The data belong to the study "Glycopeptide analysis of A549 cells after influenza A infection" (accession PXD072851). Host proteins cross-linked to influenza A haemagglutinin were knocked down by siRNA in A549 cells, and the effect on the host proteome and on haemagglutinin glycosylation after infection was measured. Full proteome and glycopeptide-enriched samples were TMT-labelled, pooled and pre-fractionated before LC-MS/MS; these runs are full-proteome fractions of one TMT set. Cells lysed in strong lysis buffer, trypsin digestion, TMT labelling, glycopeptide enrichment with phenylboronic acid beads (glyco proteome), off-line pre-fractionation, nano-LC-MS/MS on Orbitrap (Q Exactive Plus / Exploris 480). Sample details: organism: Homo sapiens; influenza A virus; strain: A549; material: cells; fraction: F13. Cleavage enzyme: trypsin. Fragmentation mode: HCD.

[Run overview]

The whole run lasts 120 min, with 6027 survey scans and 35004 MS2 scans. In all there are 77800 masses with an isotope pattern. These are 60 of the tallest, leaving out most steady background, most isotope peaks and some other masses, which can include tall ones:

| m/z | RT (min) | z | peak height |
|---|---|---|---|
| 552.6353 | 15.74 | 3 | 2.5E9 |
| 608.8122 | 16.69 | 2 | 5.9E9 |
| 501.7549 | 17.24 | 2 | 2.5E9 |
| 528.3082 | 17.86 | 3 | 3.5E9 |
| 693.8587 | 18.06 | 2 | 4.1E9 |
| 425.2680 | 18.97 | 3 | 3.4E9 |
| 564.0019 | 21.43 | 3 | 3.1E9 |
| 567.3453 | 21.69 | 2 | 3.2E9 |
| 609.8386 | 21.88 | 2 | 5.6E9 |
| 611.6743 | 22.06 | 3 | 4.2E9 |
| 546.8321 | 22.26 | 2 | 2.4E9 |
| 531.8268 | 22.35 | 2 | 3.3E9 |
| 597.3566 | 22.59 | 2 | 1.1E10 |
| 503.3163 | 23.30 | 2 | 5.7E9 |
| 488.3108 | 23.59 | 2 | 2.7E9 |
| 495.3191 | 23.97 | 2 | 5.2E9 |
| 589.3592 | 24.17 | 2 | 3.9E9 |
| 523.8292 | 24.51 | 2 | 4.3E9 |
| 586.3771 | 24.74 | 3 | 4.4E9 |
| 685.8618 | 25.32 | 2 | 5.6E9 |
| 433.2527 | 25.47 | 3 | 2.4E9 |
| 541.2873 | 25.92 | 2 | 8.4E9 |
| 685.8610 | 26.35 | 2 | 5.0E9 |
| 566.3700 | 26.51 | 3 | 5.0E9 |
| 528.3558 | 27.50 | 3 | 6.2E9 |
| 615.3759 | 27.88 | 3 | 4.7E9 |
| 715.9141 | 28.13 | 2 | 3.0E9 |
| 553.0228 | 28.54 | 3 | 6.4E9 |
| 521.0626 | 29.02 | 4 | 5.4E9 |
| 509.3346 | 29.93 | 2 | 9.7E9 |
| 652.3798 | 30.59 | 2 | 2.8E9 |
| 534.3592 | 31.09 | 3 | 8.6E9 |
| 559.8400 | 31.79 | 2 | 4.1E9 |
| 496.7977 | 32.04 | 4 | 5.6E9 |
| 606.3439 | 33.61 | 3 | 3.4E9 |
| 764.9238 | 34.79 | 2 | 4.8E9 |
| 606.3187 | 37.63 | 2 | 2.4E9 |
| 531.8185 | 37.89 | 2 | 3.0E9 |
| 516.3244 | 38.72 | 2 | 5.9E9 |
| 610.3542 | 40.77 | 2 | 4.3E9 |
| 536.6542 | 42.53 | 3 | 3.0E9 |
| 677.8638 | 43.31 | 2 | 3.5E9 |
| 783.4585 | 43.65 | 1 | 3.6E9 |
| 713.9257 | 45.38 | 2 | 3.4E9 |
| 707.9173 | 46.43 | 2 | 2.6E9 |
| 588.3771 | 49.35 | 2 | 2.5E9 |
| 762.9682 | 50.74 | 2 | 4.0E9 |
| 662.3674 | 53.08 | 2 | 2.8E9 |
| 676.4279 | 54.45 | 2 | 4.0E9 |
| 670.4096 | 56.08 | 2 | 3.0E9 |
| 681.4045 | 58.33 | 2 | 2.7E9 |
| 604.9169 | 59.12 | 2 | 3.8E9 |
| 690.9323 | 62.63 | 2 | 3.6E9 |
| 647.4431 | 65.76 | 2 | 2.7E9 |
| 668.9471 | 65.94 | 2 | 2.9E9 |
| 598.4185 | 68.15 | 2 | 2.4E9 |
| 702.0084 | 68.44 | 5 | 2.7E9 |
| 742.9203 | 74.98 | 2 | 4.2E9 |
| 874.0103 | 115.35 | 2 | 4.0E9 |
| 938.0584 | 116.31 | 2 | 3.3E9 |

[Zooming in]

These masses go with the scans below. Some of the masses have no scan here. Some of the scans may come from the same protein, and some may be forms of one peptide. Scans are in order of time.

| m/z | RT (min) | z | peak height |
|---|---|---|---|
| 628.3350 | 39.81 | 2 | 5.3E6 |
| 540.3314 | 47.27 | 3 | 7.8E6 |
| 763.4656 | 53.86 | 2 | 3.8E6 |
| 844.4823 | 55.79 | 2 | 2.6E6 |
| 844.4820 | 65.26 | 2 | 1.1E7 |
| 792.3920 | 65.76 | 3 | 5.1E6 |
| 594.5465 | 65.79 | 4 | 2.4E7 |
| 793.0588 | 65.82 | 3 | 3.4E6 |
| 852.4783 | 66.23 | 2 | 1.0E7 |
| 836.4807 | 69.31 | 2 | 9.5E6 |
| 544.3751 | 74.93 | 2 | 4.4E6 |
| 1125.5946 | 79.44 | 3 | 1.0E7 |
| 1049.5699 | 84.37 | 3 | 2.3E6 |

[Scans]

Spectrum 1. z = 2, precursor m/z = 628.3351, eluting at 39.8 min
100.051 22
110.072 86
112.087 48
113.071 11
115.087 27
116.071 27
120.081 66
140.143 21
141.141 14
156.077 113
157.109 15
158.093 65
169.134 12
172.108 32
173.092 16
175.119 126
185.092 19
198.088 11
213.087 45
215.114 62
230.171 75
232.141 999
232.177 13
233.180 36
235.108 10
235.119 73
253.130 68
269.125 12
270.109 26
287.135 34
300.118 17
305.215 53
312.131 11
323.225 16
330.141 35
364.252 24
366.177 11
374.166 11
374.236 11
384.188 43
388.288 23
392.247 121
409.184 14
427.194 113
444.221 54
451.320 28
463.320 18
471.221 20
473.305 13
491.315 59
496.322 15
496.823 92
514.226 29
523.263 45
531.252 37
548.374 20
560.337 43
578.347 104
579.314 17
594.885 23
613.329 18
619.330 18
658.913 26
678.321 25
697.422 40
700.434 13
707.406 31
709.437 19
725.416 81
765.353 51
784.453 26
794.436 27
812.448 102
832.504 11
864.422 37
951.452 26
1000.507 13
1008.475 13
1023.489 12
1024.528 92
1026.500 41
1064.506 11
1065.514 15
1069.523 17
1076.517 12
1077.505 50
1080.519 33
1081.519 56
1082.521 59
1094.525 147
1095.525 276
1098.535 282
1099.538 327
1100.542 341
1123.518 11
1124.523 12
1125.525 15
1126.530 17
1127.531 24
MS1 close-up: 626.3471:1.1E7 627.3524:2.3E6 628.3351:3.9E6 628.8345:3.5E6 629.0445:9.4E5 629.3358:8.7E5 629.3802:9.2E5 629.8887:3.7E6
Candidates, best first: {"(tmtpro)-SVSFSPDGR": "very strong"}
Peak identities:
175.119	y1
232.141	y2
444.221	y4
531.252	y5
678.321	y6
765.353	y7
864.422	y8
392.247	b1
491.315	b2
578.347	b3
725.416	b4
812.448	b5
1024.528	b7
157.109	y1-H2O
158.093	y1-NH3
215.114	y2-NH3
330.141	y3-NH3
427.194	y4-NH3
514.226	y5-NH3
473.305	b2-H2O
560.337	b3-H2O
707.406	b4-H2O
794.436	b5-H2O
364.252	a1
463.320	a2
697.422	a4
784.453	a5
619.330	parent-H2O^2+
185.092	SP internal
213.087	PD internal
235.108	SF internal
270.109	PDG internal
300.118	SPD internal
112.087	immonium R-NH3
120.081	immonium F
305.215	whole tag

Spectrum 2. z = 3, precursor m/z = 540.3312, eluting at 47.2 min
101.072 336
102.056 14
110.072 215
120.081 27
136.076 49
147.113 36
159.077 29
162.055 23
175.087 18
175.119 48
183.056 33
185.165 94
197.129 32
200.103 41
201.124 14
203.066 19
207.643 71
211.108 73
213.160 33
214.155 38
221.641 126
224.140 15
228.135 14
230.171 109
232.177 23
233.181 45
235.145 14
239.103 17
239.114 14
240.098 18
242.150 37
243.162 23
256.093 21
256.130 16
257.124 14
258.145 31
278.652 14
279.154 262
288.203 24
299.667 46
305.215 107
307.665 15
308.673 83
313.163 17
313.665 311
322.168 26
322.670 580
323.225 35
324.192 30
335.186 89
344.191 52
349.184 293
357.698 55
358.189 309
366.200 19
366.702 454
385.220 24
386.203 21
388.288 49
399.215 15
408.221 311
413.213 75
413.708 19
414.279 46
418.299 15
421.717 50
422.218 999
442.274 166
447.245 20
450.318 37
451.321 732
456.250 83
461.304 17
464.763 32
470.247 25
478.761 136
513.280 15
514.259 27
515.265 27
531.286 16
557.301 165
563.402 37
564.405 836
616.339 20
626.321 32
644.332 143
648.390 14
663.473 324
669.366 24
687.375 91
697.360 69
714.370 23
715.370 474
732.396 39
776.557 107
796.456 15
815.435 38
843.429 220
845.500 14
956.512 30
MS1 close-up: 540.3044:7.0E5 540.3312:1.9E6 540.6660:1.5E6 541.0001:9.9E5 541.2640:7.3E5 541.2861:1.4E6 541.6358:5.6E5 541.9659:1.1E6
Candidates, best first: {"(tmtpro)-HDSAQLVLK(tmtpro)": "very strong"}
Peak identities:
451.321	y1
564.405	y2
663.473	y3
776.557	y4
442.274	b1
221.641	b1^2+
557.301	b2
279.154	b2^2+
644.332	b3
322.670	b3^2+
715.370	b4
358.189	b4^2+
843.429	b5
422.218	b5^2+
956.512	b6
478.761	b6^2+
626.321	b3-H2O
313.665	b3-H2O^2+
697.360	b4-H2O
349.184	b4-H2O^2+
413.213	b5-H2O^2+
413.708	b5-NH3^2+
470.247	b6-NH3^2+
414.279	a1
616.339	a3
687.375	a4
815.435	a5
159.077	SA internal
185.165	LV-CO internal
200.103	AQ internal
203.066	DS internal
213.160	LV internal
214.155	QL-CO internal
242.150	QL internal
101.072	immonium Q
110.072	immonium H
305.215	whole tag

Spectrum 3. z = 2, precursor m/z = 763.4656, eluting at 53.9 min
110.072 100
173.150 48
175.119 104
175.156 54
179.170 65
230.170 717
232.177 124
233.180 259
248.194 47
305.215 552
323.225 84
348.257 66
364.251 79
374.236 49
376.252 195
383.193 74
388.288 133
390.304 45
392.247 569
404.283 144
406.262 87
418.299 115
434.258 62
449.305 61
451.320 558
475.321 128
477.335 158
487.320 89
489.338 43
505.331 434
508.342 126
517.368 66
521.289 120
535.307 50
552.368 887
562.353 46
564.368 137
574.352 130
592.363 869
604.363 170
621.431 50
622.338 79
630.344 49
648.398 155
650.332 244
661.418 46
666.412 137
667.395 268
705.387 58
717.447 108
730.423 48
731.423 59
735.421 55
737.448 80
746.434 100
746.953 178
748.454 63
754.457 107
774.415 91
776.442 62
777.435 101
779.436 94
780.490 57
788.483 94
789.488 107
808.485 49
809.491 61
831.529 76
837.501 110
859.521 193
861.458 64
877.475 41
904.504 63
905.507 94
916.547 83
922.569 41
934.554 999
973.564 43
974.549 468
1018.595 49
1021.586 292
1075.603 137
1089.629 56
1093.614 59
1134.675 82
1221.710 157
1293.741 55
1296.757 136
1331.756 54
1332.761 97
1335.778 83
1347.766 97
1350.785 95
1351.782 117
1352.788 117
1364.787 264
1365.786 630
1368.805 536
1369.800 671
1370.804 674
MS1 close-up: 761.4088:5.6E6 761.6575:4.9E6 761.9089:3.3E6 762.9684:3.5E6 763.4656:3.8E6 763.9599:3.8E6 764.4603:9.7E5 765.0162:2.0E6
Candidates, best first: {"(tmtpro)-SLSPGLDTK(tmtpro)": "strong"}
Peak identities:
451.320	y1
552.368	y2
667.395	y3
837.501	y5
934.554	y6
1021.586	y7
1134.675	y8
392.247	b1
505.331	b2
592.363	b3
746.434	b5
859.521	b6
974.549	b7
1075.603	b8
916.547	y6-H2O
487.320	b2-H2O
574.352	b3-H2O
364.251	a1
477.335	a2
564.368	a3
831.529	a6
754.457	parent-H2O^2+
383.193	PGLD internal
305.215	whole tag

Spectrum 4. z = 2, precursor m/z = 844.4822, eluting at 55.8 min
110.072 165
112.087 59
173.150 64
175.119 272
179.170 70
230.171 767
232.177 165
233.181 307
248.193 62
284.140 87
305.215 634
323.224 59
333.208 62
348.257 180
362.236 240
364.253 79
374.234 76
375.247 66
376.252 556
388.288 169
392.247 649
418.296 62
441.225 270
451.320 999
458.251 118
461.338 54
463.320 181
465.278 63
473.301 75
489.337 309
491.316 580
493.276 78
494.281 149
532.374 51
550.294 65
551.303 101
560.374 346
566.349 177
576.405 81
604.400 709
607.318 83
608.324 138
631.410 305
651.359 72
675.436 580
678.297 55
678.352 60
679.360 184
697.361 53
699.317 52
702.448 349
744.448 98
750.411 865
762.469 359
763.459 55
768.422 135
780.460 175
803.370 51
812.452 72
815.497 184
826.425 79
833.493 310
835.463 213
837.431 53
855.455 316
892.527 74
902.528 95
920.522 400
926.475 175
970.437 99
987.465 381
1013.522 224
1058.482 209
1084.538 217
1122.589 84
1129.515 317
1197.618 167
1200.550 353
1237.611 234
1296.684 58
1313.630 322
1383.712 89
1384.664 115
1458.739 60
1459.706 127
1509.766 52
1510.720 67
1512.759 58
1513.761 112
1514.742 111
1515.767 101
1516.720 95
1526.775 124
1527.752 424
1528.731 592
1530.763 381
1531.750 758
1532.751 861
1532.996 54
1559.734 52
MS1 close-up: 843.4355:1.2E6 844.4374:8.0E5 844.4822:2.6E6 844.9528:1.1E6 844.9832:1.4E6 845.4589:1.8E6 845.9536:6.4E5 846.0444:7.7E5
Candidates, best first: {"(tmtpro)-SVLASASW(ox)DK(tmtpro)": "strong"}
Peak identities:
451.320	y1
566.349	y2
768.422	y3
855.455	y4
1013.522	y6
392.247	b1
491.316	b2
604.400	b3
675.436	b4
762.469	b5
750.411	y3-H2O
473.301	b2-H2O
815.497	b6-H2O
902.528	b7-H2O
364.253	a1
463.320	a2
576.405	a3
305.215	whole tag

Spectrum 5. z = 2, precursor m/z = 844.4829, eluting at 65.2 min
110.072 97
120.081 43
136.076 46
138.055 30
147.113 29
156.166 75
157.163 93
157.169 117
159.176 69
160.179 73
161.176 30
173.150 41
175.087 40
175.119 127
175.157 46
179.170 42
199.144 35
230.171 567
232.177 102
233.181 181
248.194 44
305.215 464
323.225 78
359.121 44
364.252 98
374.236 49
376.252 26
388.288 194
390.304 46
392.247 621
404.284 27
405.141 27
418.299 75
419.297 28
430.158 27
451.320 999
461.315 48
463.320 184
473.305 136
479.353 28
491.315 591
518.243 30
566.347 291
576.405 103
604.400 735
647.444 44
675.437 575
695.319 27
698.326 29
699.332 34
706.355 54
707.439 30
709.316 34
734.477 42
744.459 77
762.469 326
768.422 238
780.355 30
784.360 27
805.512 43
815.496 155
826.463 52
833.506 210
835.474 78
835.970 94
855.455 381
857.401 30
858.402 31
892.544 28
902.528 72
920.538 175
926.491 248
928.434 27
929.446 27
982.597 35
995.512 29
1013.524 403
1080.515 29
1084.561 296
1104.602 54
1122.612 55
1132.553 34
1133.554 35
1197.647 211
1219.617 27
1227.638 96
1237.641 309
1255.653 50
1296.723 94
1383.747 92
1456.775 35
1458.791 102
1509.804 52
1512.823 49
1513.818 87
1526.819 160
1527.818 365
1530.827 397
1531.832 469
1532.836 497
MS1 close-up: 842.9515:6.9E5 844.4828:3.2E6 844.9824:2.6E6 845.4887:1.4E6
Same precursor as scan 4, but 9 min later. Shared peaks include scan 4's b3, b4, b5, y1, y2, y3, y4 and y6.
Candidates, best first: {"(tmtpro)-SVLASASW(ox)DK(tmtpro)": "strong"}
Peak identities:
451.320	y1
566.347	y2
768.422	y3
855.455	y4
926.491	y5
1013.524	y6
1084.561	y7
1197.647	y8
1296.723	y9
392.247	b1
491.315	b2
604.400	b3
675.437	b4
762.469	b5
833.506	b6
920.538	b7
1122.612	b8
1237.641	b9
995.512	y6-H2O
473.305	b2-H2O
744.459	b5-H2O
815.496	b6-H2O
902.528	b7-H2O
1104.602	b8-H2O
364.252	a1
463.320	a2
576.405	a3
647.444	a4
734.477	a5
805.512	a6
892.544	a7
835.474	parent-H2O^2+
835.970	parent-NH3^2+
405.141	SW(ox)D internal
305.215	whole tag

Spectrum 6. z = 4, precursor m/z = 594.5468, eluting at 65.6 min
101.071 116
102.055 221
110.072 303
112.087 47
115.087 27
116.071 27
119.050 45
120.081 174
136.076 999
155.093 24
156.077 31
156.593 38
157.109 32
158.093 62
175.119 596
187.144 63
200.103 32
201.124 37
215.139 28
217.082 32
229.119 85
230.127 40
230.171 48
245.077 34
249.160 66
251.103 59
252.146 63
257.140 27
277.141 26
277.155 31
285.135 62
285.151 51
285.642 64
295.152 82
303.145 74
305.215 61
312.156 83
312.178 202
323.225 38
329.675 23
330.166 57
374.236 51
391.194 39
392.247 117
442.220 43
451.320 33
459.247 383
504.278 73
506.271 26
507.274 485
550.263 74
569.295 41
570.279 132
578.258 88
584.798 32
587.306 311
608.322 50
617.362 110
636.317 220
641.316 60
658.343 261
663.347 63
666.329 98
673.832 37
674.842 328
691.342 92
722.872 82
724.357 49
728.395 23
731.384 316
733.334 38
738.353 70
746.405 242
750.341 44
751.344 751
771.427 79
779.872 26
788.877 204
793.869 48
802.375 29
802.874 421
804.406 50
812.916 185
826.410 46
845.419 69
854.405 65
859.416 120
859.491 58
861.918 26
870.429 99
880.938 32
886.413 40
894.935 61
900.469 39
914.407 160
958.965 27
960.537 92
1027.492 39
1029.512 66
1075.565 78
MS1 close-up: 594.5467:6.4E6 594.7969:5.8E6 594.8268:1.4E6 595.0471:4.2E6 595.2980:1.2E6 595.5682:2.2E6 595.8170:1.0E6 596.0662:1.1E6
Candidates, best first: {"(tmtpro)-SDEDYLYREELAQFHR": "very strong"}
Peak identities:
175.119	y1
312.178	y2
156.593	y2^2+
459.247	y3
230.127	y3^2+
587.306	y4
658.343	y5
329.675	y5^2+
771.427	y6
900.469	y7
1029.512	y8
674.842	y10^2+
731.384	y11^2+
812.916	y12^2+
870.429	y13^2+
392.247	b1
507.274	b2
636.317	b3
751.344	b4
914.407	b5
1027.492	b6
673.832	b8^2+
738.353	b9^2+
802.874	b10^2+
859.416	b11^2+
894.935	b12^2+
958.965	b13^2+
157.109	y1-H2O
158.093	y1-NH3
295.152	y2-NH3
442.220	y3-NH3
569.295	y4-H2O
570.279	y4-NH3
285.642	y4-NH3^2+
641.316	y5-NH3
584.798	y9-NH3^2+
666.329	y10-NH3^2+
722.872	y11-NH3^2+
804.406	y12-NH3^2+
861.918	y13-NH3^2+
733.334	b4-H2O
793.869	b10-H2O^2+
608.322	a3
886.413	a5
200.103	AQ internal
217.082	DE-CO internal
245.077	DE internal
249.160	YL-CO internal
257.140	FH-CO internal
277.155	YL internal
285.135	FH internal
578.258	YREE internal
101.071	immonium Q
102.055	immonium E
110.072	immonium H
112.087	immonium R-NH3
120.081	immonium F
136.076	immonium Y
305.215	whole tag

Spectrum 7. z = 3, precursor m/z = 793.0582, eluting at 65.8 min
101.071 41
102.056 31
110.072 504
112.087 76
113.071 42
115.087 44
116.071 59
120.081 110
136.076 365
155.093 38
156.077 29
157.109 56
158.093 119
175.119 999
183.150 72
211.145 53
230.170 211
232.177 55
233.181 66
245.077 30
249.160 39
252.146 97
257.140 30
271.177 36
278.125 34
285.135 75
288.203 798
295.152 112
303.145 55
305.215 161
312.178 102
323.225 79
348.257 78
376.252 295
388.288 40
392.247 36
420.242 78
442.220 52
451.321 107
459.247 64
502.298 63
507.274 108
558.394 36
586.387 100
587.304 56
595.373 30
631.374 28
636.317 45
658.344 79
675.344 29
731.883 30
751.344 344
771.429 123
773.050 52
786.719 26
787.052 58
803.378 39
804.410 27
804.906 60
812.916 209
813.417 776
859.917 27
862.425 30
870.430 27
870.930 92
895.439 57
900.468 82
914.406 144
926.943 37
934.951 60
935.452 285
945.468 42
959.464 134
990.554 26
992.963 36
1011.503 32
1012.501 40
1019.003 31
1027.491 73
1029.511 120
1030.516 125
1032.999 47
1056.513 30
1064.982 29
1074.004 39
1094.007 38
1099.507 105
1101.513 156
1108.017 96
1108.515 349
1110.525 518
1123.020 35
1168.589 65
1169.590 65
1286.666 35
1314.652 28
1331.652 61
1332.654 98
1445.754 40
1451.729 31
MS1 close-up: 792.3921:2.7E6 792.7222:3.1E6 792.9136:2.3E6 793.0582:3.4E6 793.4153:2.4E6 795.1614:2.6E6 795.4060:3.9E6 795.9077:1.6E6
Candidates, best first: {"(tmtpro)-SDEDYLYREELAQFHR picked at isotope +2": "very strong"}
Peak identities:
175.119	y1
312.178	y2
459.247	y3
587.304	y4
658.344	y5
771.429	y6
900.468	y7
1029.511	y8
812.916	y12^2+
870.430	y13^2+
934.951	y14^2+
392.247	b1
507.274	b2
636.317	b3
751.344	b4
914.406	b5
1027.491	b6
157.109	y1-H2O
158.093	y1-NH3
295.152	y2-NH3
442.220	y3-NH3
1011.503	y8-H2O
1168.589	y9-NH3
1331.652	y10-NH3
804.410	y12-NH3^2+
786.719	parent-NH3^3+
101.071	immonium Q
102.056	immonium E
110.072	immonium H
112.087	immonium R-NH3
120.081	immonium F
136.076	immonium Y
305.215	whole tag
787.052	parent-NH3^3+ iso1
804.906	y12-NH3^2+ iso1
813.417	y12^2+ iso1
870.930	y13^2+ iso1
935.452	y14^2+ iso1
1012.501	y8-H2O iso1
1030.516	y8 iso1
1169.590	y9-NH3 iso1
1332.654	y10-NH3 iso1

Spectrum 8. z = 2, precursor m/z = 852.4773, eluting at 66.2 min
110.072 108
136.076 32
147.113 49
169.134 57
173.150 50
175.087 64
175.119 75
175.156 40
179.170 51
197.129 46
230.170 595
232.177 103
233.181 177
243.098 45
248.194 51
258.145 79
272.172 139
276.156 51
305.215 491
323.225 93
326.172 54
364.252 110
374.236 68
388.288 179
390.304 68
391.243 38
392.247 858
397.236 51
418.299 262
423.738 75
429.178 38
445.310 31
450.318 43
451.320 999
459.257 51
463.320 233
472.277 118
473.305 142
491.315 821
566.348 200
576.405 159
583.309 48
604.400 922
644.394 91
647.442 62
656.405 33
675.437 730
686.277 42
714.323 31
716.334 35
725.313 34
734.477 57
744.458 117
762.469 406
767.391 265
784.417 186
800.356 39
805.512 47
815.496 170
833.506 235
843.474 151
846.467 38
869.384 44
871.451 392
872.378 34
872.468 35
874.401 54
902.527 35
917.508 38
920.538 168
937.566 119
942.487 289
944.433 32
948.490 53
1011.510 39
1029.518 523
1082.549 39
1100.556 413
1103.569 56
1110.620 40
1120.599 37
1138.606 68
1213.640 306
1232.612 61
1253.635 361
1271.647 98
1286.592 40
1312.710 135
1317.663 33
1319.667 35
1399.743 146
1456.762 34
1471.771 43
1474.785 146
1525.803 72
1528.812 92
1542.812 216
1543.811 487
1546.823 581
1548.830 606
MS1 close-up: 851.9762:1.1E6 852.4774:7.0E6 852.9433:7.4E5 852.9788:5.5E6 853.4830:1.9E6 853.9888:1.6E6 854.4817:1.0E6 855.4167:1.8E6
Compared with scan 5, this peptide measures about 15.99 Da heavier. Recurring here: that scan's b2, b3, b4, b5, b6, b7, y1 and y2. Shifted by that mass: scan 5's b8 to 1138.606, b9 to 1253.635, y3 to 784.417, y4 to 871.451, y5 to 942.487.
Candidates, best first: {"(tmtpro)-SVLASASW(diox)DK(tmtpro)": "strong"}
Peak identities:
451.320	y1
566.348	y2
784.417	y3
871.451	y4
942.487	y5
1029.518	y6
1100.556	y7
1213.640	y8
1312.710	y9
392.247	b1
491.315	b2
604.400	b3
675.437	b4
762.469	b5
833.506	b6
920.538	b7
1138.606	b8
1253.635	b9
767.391	y3-NH3
1011.510	y6-H2O
1082.549	y7-H2O
473.305	b2-H2O
744.458	b5-H2O
815.496	b6-H2O
902.527	b7-H2O
1120.599	b8-H2O
364.252	a1
463.320	a2
576.405	a3
647.442	a4
734.477	a5
805.512	a6
1110.620	a8
843.474	parent-H2O^2+
305.215	whole tag

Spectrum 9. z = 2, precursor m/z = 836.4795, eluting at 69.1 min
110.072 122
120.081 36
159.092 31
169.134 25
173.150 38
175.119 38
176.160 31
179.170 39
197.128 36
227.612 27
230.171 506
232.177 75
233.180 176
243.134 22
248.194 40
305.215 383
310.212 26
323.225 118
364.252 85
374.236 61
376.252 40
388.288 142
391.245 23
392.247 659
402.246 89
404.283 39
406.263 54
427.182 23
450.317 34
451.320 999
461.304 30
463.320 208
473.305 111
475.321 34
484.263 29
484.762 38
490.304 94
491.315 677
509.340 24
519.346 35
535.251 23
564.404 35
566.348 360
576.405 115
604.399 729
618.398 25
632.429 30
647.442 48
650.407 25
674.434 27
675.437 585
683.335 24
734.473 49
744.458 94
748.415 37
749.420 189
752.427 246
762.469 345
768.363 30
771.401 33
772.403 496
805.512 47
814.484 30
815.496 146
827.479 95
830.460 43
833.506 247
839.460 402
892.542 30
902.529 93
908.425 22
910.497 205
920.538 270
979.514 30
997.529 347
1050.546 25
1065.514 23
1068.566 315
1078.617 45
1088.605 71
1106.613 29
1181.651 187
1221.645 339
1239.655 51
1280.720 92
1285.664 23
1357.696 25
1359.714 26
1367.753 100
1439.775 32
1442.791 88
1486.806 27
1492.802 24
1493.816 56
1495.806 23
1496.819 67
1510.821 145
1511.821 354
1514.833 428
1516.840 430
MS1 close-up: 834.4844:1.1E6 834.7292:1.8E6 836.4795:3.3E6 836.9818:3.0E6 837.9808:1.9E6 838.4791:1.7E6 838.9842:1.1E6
Against scan 4, the neutral mass is about 16.01 Da lighter. Recurring here: that scan's b1, b2, b3, b4, b5, y1 and y2. Moved by the same mass: scan 4's y3 to 752.427, y4 to 839.460, y6 to 997.529.
Candidates, best first: {"(tmtpro)-SVLASASWDK(tmtpro)": "very strong"}
Peak identities:
451.320	y1
566.348	y2
752.427	y3
839.460	y4
910.497	y5
997.529	y6
1068.566	y7
1181.651	y8
1280.720	y9
392.247	b1
491.315	b2
604.399	b3
675.437	b4
762.469	b5
833.506	b6
920.538	b7
1106.613	b8
1221.645	b9
979.514	y6-H2O
1050.546	y7-H2O
473.305	b2-H2O
744.458	b5-H2O
815.496	b6-H2O
902.529	b7-H2O
1088.605	b8-H2O
364.252	a1
463.320	a2
576.405	a3
647.442	a4
734.473	a5
805.512	a6
892.542	a7
1078.617	a8
827.479	parent-H2O^2+
159.092	immonium W
305.215	whole tag

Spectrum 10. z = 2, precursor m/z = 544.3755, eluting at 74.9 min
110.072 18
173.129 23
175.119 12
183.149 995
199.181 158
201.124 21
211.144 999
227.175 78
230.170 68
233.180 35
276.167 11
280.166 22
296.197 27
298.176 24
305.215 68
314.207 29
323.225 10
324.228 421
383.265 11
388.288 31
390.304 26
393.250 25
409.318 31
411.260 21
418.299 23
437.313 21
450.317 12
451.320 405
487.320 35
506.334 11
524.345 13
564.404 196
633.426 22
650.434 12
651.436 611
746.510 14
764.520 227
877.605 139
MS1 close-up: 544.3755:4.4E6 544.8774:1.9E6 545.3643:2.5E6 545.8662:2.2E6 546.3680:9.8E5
Candidates, best first: {"LPLSLLK(tmtpro)": "strong"}
Peak identities:
451.320	y1
564.404	y2
764.520	y4
877.605	y5
211.144	b2
324.228	b3
411.260	b4
524.345	b5
746.510	y4-H2O
393.250	b4-H2O
506.334	b5-H2O
183.149	a2
383.265	a4
173.129	LS-CO internal
199.181	LL-CO internal
201.124	LS internal
227.175	LL internal
280.166	PLS-H2O internal
296.197	LSL-H2O internal
298.176	PLS internal
314.207	LSL internal
305.215	whole tag

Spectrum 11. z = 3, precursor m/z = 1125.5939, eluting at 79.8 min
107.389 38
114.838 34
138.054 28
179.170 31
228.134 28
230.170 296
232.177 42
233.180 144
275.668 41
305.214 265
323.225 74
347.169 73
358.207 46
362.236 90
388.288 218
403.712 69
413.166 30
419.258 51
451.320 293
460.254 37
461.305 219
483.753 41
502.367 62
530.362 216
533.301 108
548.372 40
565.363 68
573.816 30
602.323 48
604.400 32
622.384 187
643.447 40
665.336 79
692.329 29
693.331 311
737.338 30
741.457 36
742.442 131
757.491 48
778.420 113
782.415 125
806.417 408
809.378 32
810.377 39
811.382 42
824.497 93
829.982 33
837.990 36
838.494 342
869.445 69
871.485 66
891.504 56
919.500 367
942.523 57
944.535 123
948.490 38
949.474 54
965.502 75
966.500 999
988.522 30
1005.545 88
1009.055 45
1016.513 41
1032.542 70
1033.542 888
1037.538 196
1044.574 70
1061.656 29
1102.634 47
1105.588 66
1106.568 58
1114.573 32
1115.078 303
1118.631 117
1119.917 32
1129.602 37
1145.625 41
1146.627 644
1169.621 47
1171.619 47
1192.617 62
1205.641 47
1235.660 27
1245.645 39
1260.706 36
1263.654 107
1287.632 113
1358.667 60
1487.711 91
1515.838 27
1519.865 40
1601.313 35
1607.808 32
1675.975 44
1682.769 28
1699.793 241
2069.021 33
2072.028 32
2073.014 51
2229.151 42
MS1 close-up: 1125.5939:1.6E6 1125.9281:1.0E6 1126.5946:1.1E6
Candidates, best first: {"(tmtpro)-GGNC(cam)LLNIPK(tmtpro)PDEAYSAPSC(cam)GNK(tmtpro)": "very strong"}
Peak identities:
451.320	y1
565.363	y2
622.384	y3
782.415	y4
869.445	y5
966.500	y6
483.753	y6^2+
1037.538	y7
1287.632	y9
1358.667	y10
1487.711	y11
1699.793	y13
2229.151	y15
1115.078	y15^2+
1171.619	y16^2+
362.236	b1
419.258	b2
533.301	b3
693.331	b4
806.417	b5
919.500	b6
1033.542	b7
1146.627	b8
1675.975	b10
838.494	b10^2+
944.535	b12^2+
1009.055	b13^2+
1044.574	b14^2+
1169.621	b16^2+
948.490	y6-H2O
949.474	y6-NH3
1106.568	y8-H2O
1682.769	y13-NH3
1016.513	b7-NH3
1129.602	b8-NH3
829.982	b10-NH3^2+
665.336	a4
778.420	a5
891.504	a6
1005.545	a7
1118.631	a8
1119.917	parent-NH3^3+
228.134	LN internal
413.166	PDEA internal
502.367	PK(tmtpro)-CO internal
530.362	PK(tmtpro) internal
643.447	IPK(tmtpro) internal
742.442	PK(tmtpro)PD internal
757.491	NIPK(tmtpro) internal
871.485	PK(tmtpro)PDE internal
942.523	PK(tmtpro)PDEA internal
305.214	whole tag

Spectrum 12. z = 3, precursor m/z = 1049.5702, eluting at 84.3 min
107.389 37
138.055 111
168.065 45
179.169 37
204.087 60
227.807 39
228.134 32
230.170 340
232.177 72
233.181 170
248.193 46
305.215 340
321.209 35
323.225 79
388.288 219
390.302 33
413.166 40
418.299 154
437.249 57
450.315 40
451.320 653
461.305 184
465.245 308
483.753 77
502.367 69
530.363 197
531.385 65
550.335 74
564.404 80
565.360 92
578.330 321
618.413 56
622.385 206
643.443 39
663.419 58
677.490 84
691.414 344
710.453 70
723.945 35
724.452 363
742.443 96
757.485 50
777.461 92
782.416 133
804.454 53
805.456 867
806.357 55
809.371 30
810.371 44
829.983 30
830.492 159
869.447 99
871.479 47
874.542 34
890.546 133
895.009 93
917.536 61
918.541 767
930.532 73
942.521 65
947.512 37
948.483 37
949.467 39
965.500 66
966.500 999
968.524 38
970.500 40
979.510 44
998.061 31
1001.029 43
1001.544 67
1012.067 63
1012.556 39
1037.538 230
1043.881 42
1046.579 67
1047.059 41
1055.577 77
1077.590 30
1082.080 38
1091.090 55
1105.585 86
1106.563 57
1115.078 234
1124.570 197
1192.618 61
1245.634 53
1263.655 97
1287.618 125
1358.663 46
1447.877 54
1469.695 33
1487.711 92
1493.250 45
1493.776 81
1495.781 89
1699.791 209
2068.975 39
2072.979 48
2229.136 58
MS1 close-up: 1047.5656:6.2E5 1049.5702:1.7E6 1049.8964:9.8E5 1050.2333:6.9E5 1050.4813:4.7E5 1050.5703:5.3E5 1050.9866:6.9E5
Compared with scan 11, this peptide measures about 228.07 Da lighter. Shared peaks include scan 11's y6, y6^2+, y7, y10, y11, y13, y15 and y15^2+. Shifted by that mass, divided by the ion's charge: that scan's b6 to 691.414 (b3 here), b7 to 805.456 (b4 here), b8 to 918.541 (b5 here), b10^2+ to 724.452 (b7^2+ here), b12^2+ to 830.492 (b9^2+ here).
Candidates, best first: {"(tmtpro)-C(cam)LLNIPK(tmtpro)PDEAYSAPSC(cam)GNK(tmtpro)": "very strong"}
Peak identities:
451.320	y1
565.360	y2
622.385	y3
782.416	y4
869.447	y5
966.500	y6
483.753	y6^2+
1037.538	y7
1124.570	y8
1358.663	y10
1487.711	y11
1699.791	y13
2229.136	y15
1115.078	y15^2+
465.245	b1
578.330	b2
691.414	b3
805.456	b4
918.541	b5
724.452	b7^2+
830.492	b9^2+
895.009	b10^2+
930.532	b11^2+
1012.067	b12^2+
1055.577	b13^2+
1091.090	b14^2+
948.483	y6-H2O
949.467	y6-NH3
1106.563	y8-H2O
1469.695	y11-H2O
1046.579	b13-H2O^2+
1047.059	b13-NH3^2+
437.249	a1
550.335	a2
663.419	a3
777.461	a4
890.546	a5
1043.881	parent-NH3^3+
228.134	LN internal
413.166	PDEA internal
502.367	PK(tmtpro)-CO internal
530.363	PK(tmtpro) internal
643.443	IPK(tmtpro) internal
742.443	PK(tmtpro)PD internal
757.485	NIPK(tmtpro) internal
942.521	PK(tmtpro)PDEA internal
305.215	whole tag

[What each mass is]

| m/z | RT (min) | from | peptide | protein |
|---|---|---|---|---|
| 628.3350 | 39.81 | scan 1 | (tmtpro)-SVSFSPDGR | PWP2 |
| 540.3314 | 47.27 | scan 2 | (tmtpro)-HDSAQLVLK(tmtpro) | ADAM9 |
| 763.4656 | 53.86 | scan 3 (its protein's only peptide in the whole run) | (tmtpro)-SLSPGLDTK(tmtpro) | TRUB2 (rests on one peptide) |
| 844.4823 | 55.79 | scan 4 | (tmtpro)-SVLASASW(ox)DK(tmtpro) | PWP2 |
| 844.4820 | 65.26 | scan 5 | (tmtpro)-SVLASASW(ox)DK(tmtpro) | PWP2 |
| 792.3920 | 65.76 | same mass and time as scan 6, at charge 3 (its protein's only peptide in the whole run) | (tmtpro)-SDEDYLYREELAQFHR | POR (rests on one peptide) |
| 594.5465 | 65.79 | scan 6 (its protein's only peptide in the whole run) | (tmtpro)-SDEDYLYREELAQFHR | POR (rests on one peptide) |
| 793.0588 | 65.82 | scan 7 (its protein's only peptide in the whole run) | (tmtpro)-SDEDYLYREELAQFHR picked at isotope +2 | POR (rests on one peptide) |
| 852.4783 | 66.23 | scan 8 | (tmtpro)-SVLASASW(diox)DK(tmtpro) | PWP2 |
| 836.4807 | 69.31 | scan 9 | (tmtpro)-SVLASASWDK(tmtpro) | PWP2 |
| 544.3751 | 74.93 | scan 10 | LPLSLLK(tmtpro) | LSM4 (or a close relative) |
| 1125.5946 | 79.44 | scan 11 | (tmtpro)-GGNC(cam)LLNIPK(tmtpro)PDEAYSAPSC(cam)GNK(tmtpro) | ADAM9 |
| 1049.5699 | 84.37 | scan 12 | (tmtpro)-C(cam)LLNIPK(tmtpro)PDEAYSAPSC(cam)GNK(tmtpro) | ADAM9 |

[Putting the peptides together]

- Scans 1, 4, 5, 8 and 9: 2 peptides of Periodic tryptophan protein 2 homolog (PWP2, Q15269). These scans cover residues 101-109 and 514-523 of its 919 residues.
- Scans 2, 11 and 12: 3 peptides of Disintegrin and metalloproteinase domain-containing protein 9 (ADAM9, Q13443). These scans cover residues 298-306 and 398-420 of its 819 residues.